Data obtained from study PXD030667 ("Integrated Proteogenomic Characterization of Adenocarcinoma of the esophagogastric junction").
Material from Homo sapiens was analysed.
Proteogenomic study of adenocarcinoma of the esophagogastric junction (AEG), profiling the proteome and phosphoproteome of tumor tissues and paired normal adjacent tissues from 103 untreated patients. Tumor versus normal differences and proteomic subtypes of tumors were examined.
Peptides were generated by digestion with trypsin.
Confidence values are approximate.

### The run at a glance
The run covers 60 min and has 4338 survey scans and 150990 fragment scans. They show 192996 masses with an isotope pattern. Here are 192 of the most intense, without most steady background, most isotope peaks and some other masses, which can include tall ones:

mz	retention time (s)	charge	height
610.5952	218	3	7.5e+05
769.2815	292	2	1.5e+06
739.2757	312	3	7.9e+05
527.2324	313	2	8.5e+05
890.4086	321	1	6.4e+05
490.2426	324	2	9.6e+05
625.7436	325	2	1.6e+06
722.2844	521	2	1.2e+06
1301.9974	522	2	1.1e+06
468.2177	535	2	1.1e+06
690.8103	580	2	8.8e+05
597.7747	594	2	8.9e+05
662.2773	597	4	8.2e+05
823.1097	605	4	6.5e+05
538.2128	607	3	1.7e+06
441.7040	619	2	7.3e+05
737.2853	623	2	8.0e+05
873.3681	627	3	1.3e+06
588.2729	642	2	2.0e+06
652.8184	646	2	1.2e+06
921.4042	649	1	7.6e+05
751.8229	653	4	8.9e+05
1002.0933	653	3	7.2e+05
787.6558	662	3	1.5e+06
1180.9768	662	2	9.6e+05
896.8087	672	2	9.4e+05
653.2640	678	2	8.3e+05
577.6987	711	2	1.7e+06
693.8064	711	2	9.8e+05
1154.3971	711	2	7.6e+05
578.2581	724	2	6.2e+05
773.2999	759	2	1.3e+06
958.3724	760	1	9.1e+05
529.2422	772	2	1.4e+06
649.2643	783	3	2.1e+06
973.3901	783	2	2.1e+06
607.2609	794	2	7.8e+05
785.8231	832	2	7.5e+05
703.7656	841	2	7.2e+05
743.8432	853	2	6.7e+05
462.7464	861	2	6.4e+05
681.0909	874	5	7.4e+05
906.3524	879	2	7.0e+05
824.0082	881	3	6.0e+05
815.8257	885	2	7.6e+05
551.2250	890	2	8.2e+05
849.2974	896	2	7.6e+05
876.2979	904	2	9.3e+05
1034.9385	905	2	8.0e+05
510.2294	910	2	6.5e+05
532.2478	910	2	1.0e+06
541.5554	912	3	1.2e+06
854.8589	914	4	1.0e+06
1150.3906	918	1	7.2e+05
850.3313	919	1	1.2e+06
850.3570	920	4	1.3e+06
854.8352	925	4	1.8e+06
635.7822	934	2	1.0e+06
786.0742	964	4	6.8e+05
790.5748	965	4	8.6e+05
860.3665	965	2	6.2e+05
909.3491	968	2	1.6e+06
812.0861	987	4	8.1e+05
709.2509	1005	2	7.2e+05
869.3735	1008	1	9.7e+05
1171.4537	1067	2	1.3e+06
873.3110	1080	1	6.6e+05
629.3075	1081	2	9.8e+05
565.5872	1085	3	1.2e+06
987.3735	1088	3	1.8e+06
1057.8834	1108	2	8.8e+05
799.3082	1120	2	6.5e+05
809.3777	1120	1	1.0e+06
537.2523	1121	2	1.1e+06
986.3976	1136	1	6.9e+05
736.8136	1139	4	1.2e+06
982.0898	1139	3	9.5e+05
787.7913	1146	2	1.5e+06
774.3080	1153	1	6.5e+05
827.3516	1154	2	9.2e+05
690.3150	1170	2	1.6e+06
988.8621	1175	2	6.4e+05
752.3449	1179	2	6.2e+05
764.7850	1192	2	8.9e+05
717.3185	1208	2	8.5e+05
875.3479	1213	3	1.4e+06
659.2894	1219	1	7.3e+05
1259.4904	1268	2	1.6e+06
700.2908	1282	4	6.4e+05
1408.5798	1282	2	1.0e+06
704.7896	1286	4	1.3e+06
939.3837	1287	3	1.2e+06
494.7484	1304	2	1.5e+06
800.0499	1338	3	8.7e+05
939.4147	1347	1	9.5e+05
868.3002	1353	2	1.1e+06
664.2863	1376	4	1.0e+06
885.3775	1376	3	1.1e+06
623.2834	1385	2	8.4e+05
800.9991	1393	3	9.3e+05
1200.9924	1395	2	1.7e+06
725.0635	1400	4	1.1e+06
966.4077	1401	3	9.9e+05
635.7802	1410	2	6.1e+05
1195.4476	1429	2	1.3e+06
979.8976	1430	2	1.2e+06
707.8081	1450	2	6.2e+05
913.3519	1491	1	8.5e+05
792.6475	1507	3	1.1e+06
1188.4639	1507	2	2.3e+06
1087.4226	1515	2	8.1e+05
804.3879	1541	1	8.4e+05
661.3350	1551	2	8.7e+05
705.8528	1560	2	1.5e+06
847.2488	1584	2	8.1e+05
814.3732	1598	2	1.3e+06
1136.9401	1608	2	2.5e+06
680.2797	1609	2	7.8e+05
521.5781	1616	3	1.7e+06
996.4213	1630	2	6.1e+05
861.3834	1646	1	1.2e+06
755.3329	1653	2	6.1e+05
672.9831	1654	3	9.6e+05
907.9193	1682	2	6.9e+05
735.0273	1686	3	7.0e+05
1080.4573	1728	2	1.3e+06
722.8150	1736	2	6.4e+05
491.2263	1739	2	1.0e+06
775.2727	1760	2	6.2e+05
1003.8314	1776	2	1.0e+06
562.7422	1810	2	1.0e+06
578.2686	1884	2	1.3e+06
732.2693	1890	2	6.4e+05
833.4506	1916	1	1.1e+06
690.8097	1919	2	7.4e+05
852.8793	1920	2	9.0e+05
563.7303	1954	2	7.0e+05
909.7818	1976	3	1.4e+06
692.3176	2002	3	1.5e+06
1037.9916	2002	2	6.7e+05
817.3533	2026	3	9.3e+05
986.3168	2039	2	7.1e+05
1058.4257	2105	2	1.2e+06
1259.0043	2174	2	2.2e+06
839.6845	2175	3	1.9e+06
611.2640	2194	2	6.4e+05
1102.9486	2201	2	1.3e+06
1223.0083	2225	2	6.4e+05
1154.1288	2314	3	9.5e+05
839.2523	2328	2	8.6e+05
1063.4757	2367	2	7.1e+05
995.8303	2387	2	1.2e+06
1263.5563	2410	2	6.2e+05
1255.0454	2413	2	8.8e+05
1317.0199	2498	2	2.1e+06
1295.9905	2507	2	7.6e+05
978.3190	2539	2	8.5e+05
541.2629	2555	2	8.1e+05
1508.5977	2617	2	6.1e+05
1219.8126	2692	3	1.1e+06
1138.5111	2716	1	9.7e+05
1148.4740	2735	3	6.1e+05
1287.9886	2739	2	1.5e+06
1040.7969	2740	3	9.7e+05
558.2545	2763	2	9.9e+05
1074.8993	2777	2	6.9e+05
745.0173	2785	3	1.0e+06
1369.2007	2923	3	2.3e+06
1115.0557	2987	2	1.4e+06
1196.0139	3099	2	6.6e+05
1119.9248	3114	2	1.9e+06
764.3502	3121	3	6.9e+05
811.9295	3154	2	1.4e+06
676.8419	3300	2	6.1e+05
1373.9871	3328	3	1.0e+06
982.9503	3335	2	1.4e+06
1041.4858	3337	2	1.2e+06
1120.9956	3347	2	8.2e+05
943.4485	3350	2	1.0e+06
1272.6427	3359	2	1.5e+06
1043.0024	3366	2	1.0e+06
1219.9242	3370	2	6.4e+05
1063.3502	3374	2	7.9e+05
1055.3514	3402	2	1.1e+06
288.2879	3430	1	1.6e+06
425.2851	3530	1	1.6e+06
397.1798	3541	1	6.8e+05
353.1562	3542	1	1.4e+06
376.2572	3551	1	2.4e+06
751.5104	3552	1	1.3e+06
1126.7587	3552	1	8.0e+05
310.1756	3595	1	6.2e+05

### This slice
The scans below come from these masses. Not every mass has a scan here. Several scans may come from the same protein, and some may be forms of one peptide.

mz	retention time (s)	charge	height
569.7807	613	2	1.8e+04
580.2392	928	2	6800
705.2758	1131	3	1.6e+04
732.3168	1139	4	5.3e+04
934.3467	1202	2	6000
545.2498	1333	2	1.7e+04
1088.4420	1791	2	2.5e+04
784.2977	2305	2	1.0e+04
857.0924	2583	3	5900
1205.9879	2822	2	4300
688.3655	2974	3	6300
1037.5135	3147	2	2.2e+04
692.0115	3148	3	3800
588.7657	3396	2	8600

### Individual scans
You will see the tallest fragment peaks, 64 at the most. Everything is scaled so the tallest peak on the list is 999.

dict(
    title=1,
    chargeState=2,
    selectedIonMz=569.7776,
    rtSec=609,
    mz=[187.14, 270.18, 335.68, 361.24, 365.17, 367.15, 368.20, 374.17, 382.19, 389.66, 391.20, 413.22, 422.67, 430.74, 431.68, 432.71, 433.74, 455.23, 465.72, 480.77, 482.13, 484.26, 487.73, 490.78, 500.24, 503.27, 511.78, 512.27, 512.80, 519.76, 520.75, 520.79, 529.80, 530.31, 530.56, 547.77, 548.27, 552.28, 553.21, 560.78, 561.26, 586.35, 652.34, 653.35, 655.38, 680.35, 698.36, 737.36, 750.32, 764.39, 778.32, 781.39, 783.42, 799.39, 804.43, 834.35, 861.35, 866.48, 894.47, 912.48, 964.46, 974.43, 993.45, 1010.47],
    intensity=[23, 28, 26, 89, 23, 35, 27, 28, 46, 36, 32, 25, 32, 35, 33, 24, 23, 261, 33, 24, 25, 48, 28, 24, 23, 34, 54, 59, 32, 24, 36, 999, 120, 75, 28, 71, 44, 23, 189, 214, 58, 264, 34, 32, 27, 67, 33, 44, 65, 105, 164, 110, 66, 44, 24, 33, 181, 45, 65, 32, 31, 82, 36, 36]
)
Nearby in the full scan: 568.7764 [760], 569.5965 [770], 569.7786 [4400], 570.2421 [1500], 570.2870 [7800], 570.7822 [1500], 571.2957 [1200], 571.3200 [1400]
Peak labels: 361.24 = y3 +TLK; 586.35 = y5 +PQ; 553.21 = b4; 778.32 = b6 +PQ; 389.66 = b6(2+); 655.38 = y6-98; 368.20 = b3-18; 455.23 = b4-98; 552.28 = b5-98; 680.35 = b6-98; 781.39 = b7-98; 861.35 = b7-18; 391.20 = b7-98(2+); 431.68 = b7-17(2+); 894.47 = b8-98; 974.43 = b8-18; 487.73 = b8-18(2+); 750.32 = a6; 520.79 = precursor-98(2+); 560.78 = precursor-18(2+); 561.26 = precursor-17(2+)
First choice: TRQS[+79.9663]PQTLK
ID confidence: highly likely, 95%
Protein: Serine/threonine-protein kinase VRK3 (VRK3, Q8IV63)

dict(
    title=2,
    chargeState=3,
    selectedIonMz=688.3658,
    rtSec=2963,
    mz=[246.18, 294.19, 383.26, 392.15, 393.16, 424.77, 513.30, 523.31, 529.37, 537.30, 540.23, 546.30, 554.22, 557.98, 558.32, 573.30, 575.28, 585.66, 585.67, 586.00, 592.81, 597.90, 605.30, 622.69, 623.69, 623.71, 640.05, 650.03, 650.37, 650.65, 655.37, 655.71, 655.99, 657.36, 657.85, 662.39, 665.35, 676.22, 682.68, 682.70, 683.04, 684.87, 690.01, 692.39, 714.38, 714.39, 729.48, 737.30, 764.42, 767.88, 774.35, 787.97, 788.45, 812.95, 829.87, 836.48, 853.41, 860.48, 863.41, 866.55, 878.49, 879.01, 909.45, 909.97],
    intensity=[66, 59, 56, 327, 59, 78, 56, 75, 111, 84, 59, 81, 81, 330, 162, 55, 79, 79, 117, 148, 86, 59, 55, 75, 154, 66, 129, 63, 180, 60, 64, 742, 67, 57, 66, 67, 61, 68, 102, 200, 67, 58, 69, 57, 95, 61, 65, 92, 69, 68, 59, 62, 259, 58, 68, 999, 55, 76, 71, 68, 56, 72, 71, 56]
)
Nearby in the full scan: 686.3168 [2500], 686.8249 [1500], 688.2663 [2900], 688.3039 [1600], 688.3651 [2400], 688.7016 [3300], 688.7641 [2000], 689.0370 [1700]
Peak labels: none
First choice: no reliable match

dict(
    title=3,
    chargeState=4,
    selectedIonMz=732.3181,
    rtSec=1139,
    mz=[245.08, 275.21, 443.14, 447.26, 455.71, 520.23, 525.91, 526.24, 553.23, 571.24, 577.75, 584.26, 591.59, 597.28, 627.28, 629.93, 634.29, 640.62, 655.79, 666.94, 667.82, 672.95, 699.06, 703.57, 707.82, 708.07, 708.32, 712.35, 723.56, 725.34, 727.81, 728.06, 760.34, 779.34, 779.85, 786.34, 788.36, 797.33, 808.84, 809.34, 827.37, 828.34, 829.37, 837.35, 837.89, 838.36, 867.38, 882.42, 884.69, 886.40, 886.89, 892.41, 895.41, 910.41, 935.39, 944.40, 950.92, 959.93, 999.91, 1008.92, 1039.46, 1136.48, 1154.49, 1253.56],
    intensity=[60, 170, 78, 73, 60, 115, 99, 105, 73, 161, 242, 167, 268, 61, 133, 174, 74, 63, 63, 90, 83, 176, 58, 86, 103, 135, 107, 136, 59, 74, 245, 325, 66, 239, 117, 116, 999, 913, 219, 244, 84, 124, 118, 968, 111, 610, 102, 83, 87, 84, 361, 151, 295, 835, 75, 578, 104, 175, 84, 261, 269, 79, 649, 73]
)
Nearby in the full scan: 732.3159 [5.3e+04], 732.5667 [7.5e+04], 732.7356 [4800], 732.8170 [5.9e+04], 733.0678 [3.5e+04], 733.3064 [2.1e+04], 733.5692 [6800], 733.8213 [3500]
Peak labels: 828.34 = y7; 837.35 = y14(2+); 886.89 = y15(2+) +V; 591.59 = y15(3+); 944.40 = y16(2+) +D; 629.93 = y16(3+); 1039.46 = b10; 1154.49 = b11 +D; 1253.56 = b12 +V; 584.26 = y10-18(2+); 935.39 = y16-18(2+); 1008.92 = y17-18(2+); 1136.48 = b11-18; 727.81 = precursor-18(4+); 728.06 = precursor-17(4+); 447.26 = internal-LYIG
First choice: TLYIGTGADM[+15.9949]DVC[+57.0215]LTNYGHC[+57.0215]N[+0.9840]YVSGK
ID confidence: less likely, 25%
Lower-ranked matches: TLYIGTGADM[+15.9949]DVC[+57.0215]LTN[+0.9840]YGHC[+57.0215]NYVSGK (less likely, 5%)
Localization is not certain.
Protein: PHD finger protein 12 (PHF12, Q96QT6), if the peptide is right

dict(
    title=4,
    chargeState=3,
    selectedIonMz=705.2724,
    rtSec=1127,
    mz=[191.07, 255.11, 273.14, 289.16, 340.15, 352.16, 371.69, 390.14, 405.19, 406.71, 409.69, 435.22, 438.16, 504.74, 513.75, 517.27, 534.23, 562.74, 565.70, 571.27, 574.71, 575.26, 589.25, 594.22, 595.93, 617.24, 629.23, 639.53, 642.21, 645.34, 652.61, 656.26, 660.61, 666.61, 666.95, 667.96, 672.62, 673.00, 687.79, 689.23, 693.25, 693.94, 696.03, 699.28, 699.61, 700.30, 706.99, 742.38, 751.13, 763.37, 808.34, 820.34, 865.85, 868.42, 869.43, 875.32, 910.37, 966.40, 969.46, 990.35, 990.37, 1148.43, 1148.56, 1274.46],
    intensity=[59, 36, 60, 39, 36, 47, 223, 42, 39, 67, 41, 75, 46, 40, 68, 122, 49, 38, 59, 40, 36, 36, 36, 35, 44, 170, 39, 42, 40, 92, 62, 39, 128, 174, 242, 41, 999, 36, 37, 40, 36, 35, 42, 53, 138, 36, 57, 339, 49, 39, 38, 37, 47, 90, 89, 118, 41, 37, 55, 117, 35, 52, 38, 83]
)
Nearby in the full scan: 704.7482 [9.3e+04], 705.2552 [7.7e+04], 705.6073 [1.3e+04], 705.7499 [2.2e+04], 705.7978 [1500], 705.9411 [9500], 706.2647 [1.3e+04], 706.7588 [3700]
Peak labels: 517.27 = y4; 562.74 = y9(2+); 990.35 = b7; 672.62 = precursor-98(3+); 699.28 = precursor-18(3+); 699.61 = precursor-17(3+)
First choice: ET[+79.9663]RAS[+79.9663]ERAEM[+15.9949]MELNDR
ID confidence: less likely, 35%
Lower-ranked matches: ET[+79.9663]RAS[+79.9663]ERAEMM[+15.9949]ELNDR (less likely, 25%)
Localization is not certain.
Protein: Glial fibrillary acidic protein (GFAP, P14136), if the peptide is right

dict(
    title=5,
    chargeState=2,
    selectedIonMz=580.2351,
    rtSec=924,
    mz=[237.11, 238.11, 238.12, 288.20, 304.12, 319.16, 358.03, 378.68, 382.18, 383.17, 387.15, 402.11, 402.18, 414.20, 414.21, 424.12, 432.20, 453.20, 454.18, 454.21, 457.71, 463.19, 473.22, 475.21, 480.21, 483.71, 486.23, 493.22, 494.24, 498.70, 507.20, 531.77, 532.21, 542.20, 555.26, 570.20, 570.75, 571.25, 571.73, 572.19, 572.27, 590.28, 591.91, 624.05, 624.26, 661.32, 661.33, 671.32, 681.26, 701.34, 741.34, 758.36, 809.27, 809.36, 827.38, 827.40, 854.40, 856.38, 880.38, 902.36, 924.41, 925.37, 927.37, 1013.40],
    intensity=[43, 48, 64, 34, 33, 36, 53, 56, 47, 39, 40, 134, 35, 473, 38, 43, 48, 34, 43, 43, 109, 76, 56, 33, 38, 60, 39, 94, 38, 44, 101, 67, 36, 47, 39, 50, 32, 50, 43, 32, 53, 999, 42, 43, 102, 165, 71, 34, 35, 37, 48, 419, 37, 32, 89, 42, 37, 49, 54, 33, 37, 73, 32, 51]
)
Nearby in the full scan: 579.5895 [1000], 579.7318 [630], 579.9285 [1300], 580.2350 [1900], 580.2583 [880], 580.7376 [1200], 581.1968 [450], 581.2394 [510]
Peak labels: 319.16 = y3 +DGK; 493.22 = y5 +SS; 590.28 = y6 +P; 661.32 = y7 +A; 758.36 = y8 +P; 925.37 = y9 +S[+79.9663]; 463.19 = y9(2+); 402.11 = b3 +FSS[+79.9663]; 570.20 = b5 +PA; 475.21 = y5-18; 238.11 = y5-18(2+); 572.27 = y6-18; 741.34 = y8-17; 827.40 = y9-98; 414.20 = y9-98(2+); 454.18 = y9-18(2+); 457.71 = y10-98(2+); 542.20 = a5; 571.73 = precursor-17(2+); 387.15 = internal-PSSD
First choice: FSS[+79.9663]PAPSSDGK
ID confidence: almost certain, 99%
Protein: PHD finger protein 12 (PHF12, Q96QT6)

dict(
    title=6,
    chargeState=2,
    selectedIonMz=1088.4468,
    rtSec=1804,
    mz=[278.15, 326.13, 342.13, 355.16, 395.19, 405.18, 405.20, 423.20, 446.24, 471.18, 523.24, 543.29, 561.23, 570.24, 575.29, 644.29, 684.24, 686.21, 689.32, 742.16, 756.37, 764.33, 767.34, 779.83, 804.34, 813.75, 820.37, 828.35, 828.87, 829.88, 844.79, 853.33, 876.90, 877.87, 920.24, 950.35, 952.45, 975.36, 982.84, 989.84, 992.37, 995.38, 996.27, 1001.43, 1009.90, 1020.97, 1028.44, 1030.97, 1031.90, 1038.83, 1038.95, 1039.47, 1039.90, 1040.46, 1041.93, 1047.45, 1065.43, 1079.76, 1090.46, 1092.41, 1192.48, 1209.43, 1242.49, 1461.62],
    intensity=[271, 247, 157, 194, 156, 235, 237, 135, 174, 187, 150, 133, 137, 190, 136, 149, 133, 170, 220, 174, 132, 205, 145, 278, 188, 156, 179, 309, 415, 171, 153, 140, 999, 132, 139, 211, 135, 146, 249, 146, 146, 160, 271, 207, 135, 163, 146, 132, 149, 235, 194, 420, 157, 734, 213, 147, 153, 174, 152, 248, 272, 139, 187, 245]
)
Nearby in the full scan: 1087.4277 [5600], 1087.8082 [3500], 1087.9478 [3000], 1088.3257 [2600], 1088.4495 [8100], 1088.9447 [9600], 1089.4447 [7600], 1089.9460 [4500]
Peak labels: 1192.48 = y11; 1461.62 = y14 +PTA; 779.83 = y15(2+) +P; 828.35 = y16(2+) +P; 876.90 = y17(2+) +P; 326.13 = b3-98; 1039.47 = precursor-98(2+)
First choice: [+42.0106]-AET[+79.9663]PPPPTAGAESC[+57.0215]SEEPAR
ID confidence: highly likely, 90%
Protein: Isoform 2 of Protein RUFY3 (RUFY3, Q7L099-2)

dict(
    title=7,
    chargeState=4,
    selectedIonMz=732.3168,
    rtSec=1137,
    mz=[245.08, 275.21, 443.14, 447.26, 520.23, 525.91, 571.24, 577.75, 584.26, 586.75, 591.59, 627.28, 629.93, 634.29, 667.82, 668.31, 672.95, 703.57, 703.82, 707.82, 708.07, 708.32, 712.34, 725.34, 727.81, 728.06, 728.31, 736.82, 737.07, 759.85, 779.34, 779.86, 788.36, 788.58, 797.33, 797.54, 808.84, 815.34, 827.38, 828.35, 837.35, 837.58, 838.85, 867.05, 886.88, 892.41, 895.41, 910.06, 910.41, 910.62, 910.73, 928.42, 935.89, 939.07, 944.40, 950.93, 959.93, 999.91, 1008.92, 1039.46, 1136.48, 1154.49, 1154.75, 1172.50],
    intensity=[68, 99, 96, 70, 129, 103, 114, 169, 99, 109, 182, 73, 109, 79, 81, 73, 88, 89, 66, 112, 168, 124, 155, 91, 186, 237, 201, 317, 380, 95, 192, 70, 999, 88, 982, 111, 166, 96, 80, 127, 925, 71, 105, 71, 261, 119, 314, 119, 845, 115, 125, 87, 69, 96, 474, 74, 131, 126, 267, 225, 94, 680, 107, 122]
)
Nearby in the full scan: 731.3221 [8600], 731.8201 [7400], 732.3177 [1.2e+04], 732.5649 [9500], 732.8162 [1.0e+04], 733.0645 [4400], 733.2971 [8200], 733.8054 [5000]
Peak labels: none
First choice: not identified

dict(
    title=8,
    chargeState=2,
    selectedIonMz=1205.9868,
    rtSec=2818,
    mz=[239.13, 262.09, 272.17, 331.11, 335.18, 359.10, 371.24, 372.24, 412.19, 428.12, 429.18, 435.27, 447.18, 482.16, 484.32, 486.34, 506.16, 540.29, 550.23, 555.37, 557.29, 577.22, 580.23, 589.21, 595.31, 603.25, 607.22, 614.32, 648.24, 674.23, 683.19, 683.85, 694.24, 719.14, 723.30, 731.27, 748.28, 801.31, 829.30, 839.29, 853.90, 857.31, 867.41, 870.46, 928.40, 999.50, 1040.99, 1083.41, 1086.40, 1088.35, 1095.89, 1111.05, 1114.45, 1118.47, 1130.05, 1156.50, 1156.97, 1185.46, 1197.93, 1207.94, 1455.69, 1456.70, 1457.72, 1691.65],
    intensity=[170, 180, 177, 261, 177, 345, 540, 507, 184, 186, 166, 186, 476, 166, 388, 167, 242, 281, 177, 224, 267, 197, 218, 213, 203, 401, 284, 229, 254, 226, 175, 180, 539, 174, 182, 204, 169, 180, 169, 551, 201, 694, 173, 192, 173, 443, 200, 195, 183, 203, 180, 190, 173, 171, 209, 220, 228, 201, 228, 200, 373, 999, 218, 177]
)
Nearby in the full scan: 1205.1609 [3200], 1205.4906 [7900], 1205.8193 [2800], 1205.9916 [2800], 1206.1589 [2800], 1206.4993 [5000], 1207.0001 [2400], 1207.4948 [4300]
Peak labels: none
First choice: no reliable match

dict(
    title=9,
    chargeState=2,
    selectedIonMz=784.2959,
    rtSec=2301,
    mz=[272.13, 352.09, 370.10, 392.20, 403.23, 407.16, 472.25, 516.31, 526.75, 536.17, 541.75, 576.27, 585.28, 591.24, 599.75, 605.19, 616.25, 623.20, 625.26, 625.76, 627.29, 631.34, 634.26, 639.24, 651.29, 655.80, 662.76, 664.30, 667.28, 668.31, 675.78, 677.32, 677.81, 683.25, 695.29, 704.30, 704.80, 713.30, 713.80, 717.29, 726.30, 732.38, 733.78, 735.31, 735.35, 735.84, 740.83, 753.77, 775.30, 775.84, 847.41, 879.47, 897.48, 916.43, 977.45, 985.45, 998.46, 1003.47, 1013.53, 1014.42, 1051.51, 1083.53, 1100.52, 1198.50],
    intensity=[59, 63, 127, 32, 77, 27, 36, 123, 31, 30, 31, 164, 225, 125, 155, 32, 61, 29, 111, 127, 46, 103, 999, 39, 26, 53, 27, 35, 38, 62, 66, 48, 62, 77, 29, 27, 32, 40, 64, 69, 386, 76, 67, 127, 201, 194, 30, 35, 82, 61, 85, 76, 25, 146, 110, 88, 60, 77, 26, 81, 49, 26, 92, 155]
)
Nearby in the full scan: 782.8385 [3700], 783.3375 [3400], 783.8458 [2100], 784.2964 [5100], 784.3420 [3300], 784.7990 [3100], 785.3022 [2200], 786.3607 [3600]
Peak labels: 403.23 = y3 +LDR; 516.31 = y4 +L; 631.34 = y5 +D; 732.38 = y6 +T; 847.41 = y7 +D; 1014.42 = y8 +S[+79.9663]; 1198.50 = y10 +PS; 599.75 = y10(2+); 683.25 = y11(2+) +S[+79.9663]; 733.78 = y12(2+) +T; 370.10 = b3 +TTS[+79.9663]; 916.43 = y8-98; 1003.47 = y9-98; 1100.52 = y10-98; 591.24 = y10-17(2+); 634.26 = y11-98(2+); 272.13 = b3-98; 352.09 = b3-18; 536.17 = b5-18; 623.20 = b6-98; 735.31 = precursor-98(2+); 775.30 = precursor-18(2+)
First choice: TTS[+79.9663]PSS[+79.9663]DTDLLDR
ID confidence: highly likely, 95%
Protein: PHD finger protein 12 (PHF12, Q96QT6)

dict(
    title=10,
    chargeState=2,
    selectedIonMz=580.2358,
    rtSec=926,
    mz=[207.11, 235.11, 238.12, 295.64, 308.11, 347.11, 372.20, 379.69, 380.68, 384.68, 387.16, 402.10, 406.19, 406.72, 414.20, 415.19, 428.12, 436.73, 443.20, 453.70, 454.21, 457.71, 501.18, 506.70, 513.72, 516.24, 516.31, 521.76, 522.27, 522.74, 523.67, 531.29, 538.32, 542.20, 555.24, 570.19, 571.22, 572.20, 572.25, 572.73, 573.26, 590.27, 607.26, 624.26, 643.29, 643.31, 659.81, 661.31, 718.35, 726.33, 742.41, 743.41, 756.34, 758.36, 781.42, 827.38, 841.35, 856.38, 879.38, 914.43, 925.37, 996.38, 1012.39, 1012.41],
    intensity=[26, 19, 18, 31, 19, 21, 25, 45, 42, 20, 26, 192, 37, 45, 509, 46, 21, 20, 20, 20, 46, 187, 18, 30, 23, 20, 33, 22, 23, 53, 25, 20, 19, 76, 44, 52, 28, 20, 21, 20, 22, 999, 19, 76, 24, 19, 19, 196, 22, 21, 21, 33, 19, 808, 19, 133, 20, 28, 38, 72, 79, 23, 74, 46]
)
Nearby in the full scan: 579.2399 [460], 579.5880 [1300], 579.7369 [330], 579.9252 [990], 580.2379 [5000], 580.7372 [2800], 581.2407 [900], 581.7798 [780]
The same precursor as scan 5 and at about the same time. Recurring here: scan 5's b3, b5, y6, y7, y8 and y9.
Peak labels: 406.19 = y4; 590.27 = y6 +PS; 295.64 = y6(2+); 661.31 = y7 +A; 758.36 = y8 +P; 379.69 = y8(2+); 925.37 = y9 +S[+79.9663]; 1012.39 = y10 +S; 506.70 = y10(2+); 235.11 = b2 +FS; 402.10 = b3 +S[+79.9663]; 570.19 = b5 +PA; 643.31 = y7-18; 827.38 = y9-98; 414.20 = y9-98(2+); 914.43 = y10-98; 457.71 = y10-98(2+); 542.20 = a5; 571.22 = precursor-18(2+); 555.24 = internal-PAPSSD
First choice: FSS[+79.9663]PAPSSDGK
ID confidence: almost certain, 99%
Protein: PHD finger protein 12 (PHF12, Q96QT6)

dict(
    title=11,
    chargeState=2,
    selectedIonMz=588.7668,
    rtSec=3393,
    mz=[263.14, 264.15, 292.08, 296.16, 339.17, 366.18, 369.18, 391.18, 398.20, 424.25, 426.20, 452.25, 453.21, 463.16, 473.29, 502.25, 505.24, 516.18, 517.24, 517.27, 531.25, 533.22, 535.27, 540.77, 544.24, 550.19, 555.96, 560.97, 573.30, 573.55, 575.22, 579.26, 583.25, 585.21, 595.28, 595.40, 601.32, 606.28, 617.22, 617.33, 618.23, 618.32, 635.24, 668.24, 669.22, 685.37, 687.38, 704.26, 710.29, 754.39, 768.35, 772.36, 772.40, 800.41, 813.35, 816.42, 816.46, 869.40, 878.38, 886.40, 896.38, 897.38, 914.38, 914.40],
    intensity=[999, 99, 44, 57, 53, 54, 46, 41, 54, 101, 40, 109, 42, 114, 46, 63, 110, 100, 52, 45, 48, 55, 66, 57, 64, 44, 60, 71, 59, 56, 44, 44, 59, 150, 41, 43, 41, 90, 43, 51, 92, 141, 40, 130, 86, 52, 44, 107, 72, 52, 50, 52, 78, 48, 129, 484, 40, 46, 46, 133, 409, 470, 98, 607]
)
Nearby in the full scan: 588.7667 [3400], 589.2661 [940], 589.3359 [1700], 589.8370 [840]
Peak labels: 263.14 = y2 +PF; 473.29 = y4 +PL; 617.33 = y6 +GS; 296.16 = b3 +TPP; 463.16 = b4 +S[+79.9663]; 704.26 = b7 +PGS; 914.40 = b9 +PL; 606.28 = b7-98; 816.42 = b9-98; 896.38 = b9-18; 886.40 = a9; 339.17 = internal-PGSP; 452.25 = internal-PGSPL; 516.18 = internal-PPS[+79.9663]PG
First choice: TPPS[+79.9663]PGSPLPF
ID confidence: more likely than not, 75%
Lower-ranked matches: T[+79.9663]PPSPGSPLPF (less likely, 10%); TPPSPGS[+79.9663]PLPF (less likely, 10%)
Localization is not certain.
Protein: Isoform 2 of Protein RUFY3 (RUFY3, Q7L099-2)

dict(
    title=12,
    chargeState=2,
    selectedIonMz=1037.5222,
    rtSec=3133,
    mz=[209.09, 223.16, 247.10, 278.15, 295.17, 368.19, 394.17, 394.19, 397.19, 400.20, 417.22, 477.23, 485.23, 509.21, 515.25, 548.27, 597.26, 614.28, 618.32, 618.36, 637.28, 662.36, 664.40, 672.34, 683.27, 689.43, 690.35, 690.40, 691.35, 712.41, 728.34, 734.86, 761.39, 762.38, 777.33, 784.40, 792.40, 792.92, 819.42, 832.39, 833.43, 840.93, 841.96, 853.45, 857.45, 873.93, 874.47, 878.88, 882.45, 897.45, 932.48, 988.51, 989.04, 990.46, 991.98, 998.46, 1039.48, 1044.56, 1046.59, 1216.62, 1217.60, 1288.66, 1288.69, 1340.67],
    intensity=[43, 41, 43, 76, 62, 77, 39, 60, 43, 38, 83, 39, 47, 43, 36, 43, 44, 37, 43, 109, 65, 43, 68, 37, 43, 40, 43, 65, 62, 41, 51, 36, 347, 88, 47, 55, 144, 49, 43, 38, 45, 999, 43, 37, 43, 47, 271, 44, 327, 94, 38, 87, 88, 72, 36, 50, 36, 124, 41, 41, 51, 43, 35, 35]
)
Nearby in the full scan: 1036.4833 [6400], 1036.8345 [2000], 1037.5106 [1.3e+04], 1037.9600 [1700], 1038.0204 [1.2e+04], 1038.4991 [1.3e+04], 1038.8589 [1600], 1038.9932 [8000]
Peak labels: 417.22 = y3 +NQR; 690.35 = y6 +TTA; 761.39 = y7 +A; 874.47 = y8 +L; 1044.56 = y10 +GI; 1216.62 = y12 +GD; 792.40 = y16(2+); 840.93 = y17(2+) +P; 394.17 = b3 +VLT[+79.9663]; 400.20 = y3-17; 672.34 = y6-18; 857.45 = y8-17; 1340.67 = y14-18; 734.86 = y15-18(2+); 882.45 = y18-98(2+); 618.36 = b6-98; 932.48 = b10-98; 988.51 = precursor-98(2+)
First choice: VLT[+79.9663]PPQAAGDGILATTANQR
ID confidence: almost certain, 99%
Protein: PHD finger protein 12 (PHF12, Q96QT6)

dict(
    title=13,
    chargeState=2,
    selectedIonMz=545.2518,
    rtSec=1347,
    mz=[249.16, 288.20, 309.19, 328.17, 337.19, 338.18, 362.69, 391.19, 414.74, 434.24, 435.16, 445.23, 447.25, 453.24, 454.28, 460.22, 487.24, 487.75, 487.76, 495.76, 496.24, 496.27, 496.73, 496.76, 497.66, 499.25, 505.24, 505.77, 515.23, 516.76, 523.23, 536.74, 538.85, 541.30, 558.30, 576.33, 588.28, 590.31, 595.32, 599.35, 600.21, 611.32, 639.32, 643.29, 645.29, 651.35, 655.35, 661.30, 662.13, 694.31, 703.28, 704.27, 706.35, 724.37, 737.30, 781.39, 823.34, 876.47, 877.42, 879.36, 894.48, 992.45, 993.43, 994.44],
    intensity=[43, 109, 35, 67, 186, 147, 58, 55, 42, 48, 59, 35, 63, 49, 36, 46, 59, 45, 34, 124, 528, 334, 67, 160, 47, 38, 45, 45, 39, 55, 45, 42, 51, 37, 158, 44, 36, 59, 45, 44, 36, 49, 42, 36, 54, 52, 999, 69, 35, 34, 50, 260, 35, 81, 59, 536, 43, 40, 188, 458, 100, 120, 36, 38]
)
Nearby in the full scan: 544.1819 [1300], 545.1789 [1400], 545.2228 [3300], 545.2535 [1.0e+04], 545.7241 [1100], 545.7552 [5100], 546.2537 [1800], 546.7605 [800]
Peak labels: 558.30 = y5; 655.35 = y6 +P; 328.17 = y6(2+); 879.36 = y8 +GS[+79.9663]; 992.45 = y9 +L; 496.73 = y9(2+); 435.16 = b4; 724.37 = y7-98; 362.69 = y7-98(2+); 781.39 = y8-98; 391.19 = y8-98(2+); 894.48 = y9-98; 337.19 = b4-98; 434.24 = b5-98; 496.27 = precursor-98(2+); 536.74 = precursor-17(2+)
First choice: PLGS[+79.9663]PPNATR
ID confidence: almost certain, 99%
Protein: PHD finger protein 12 (PHF12, Q96QT6)

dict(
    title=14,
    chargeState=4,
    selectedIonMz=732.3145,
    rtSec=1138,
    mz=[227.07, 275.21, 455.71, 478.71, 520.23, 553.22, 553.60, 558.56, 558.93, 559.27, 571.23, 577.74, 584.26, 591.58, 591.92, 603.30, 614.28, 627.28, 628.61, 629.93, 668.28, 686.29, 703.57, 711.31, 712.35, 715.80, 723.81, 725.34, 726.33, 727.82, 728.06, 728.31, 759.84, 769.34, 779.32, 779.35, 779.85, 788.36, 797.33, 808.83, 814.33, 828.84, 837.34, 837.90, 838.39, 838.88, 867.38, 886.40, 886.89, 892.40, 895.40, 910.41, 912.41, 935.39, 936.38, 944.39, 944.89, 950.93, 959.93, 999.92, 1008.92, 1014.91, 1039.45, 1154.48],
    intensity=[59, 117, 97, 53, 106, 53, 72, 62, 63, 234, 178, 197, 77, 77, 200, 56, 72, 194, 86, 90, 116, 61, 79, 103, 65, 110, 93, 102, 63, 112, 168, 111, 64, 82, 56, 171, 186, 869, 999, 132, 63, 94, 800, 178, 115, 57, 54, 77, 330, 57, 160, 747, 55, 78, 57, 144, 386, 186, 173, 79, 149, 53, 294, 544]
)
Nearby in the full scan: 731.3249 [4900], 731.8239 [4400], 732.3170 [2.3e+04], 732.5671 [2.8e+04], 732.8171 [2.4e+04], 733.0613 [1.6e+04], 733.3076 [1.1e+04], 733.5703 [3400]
Peak labels: none
First choice: none found

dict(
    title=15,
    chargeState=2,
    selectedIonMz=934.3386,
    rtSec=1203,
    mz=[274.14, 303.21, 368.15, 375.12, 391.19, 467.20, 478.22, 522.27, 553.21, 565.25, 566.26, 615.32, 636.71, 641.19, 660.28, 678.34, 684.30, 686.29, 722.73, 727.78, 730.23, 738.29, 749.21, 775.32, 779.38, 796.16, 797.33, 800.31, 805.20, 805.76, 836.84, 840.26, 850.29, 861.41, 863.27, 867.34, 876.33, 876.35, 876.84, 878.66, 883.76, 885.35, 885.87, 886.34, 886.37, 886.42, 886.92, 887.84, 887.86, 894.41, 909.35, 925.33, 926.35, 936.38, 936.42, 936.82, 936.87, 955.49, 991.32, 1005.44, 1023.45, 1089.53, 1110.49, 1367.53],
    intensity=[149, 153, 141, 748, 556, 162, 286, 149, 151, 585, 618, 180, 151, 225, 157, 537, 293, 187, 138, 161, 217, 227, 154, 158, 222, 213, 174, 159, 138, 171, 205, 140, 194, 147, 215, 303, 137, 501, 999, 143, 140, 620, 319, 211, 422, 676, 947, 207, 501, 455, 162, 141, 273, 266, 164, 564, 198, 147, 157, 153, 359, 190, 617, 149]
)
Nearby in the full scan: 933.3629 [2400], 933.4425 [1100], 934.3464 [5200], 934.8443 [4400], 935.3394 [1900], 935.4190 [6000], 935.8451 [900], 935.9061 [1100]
Peak labels: 391.19 = y3 +SER; 478.22 = y4 +S; 565.25 = y5 +S; 678.34 = y6 +L; 779.38 = y7 +T; 894.41 = y8 +D; 1023.45 = y9 +E; 1110.49 = y10 +S; 375.12 = b4; 1005.44 = y9-18; 738.29 = y13-18(2+); 991.32 = b10-98; 885.35 = precursor-98(2+); 925.33 = precursor-18(2+)
First choice: SDGDSS[+79.9663]ESEDTLSSSER
ID confidence: about even, 55%
Lower-ranked matches: SDGDS[+79.9663]SESEDTLSSSER (about even, 40%); S[+79.9663]DGDSSESEDTLSSSER (less likely, 5%)
Localization is not certain.
Protein: Serine/threonine-protein kinase VRK3 (VRK3, Q8IV63)

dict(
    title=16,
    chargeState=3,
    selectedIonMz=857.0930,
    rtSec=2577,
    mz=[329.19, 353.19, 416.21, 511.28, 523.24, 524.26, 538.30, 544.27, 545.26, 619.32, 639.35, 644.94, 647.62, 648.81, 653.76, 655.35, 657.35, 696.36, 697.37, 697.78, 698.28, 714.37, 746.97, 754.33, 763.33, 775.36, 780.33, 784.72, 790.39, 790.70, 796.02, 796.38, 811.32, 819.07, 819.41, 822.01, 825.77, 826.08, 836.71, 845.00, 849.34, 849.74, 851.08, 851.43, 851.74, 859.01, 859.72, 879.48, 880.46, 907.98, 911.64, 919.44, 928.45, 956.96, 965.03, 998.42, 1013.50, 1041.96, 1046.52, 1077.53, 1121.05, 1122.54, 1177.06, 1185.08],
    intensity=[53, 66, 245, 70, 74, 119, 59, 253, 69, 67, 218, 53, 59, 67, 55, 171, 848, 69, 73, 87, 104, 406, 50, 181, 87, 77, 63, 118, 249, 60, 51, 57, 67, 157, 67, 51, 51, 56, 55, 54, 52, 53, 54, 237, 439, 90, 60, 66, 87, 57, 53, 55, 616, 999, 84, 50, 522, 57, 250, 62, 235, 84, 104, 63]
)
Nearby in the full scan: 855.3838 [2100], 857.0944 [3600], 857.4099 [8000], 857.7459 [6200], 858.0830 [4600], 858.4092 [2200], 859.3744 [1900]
Peak labels: 655.35 = y6; 545.26 = y10(2+); 928.45 = y17(2+); 956.96 = y18(2+) +G; 1013.50 = y19(2+) +I; 1077.53 = y20(2+) +Q; 1121.05 = y21(2+) +S; 1185.08 = y22(2+) +Q; 790.39 = y22(3+); 416.21 = b4; 544.27 = b5 +Q; 657.35 = b6 +I; 714.37 = b7 +G; 329.19 = y3-18; 879.48 = y17-98(2+); 919.44 = y17-18(2+); 907.98 = y18-98(2+); 639.35 = b6-18; 696.36 = b7-18; 1046.52 = b20-17(2+); 851.08 = precursor-18(3+); 851.43 = precursor-17(3+)
First choice: TVQSQIGPPLTDSRPLGS[+79.9663]PPNATR
ID confidence: highly likely, 85%
Protein: PHD finger protein 12 (PHF12, Q96QT6)

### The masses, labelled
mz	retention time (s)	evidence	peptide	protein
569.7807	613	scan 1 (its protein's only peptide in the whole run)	TRQS[+79.9663]PQTLK	VRK3 (rests on one peptide)
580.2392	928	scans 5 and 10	FSS[+79.9663]PAPSSDGK	PHF12
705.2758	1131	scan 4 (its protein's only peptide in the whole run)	ET[+79.9663]RAS[+79.9663]ERAEM[+15.9949]MELNDR (only a guess)	GFAP, if the peptide is right (rests on one peptide)
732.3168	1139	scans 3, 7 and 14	TLYIGTGADM[+15.9949]DVC[+57.0215]LTNYGHC[+57.0215]N[+0.9840]YVSGK (only a guess)	PHF12, if the peptide is right
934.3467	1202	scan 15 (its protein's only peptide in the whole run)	SDGDSS[+79.9663]ESEDTLSSSER (site uncertain)	VRK3 (rests on one peptide)
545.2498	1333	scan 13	PLGS[+79.9663]PPNATR	PHF12
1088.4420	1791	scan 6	[+42.0106]-AET[+79.9663]PPPPTAGAESC[+57.0215]SEEPAR	RUFY3
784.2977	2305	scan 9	TTS[+79.9663]PSS[+79.9663]DTDLLDR	PHF12
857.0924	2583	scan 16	TVQSQIGPPLTDSRPLGS[+79.9663]PPNATR	PHF12
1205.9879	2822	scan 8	not assigned	-
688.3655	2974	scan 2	not assigned	-
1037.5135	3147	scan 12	VLT[+79.9663]PPQAAGDGILATTANQR	PHF12
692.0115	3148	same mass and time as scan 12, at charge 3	VLT[+79.9663]PPQAAGDGILATTANQR	PHF12
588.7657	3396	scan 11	TPPS[+79.9663]PGSPLPF (site uncertain)	RUFY3

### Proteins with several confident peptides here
- Scans 1 and 15: 2 peptides of Serine/threonine-protein kinase VRK3 (VRK3, Q8IV63). These scans cover residues 78-94 and 133-141 of its 474 residues.
- Scans 5, 9, 10, 12, 13 and 16: 5 peptides of PHD finger protein 12 (PHF12, Q96QT6). These scans cover residues 129-141 and 645-699 of its 1004 residues. Scan 3 may belong here too.
- Scans 6 and 11: 2 peptides of Isoform 2 of Protein RUFY3 (RUFY3, Q7L099-2). These scans cover residues 2-21 and 91-101 of its 506 residues.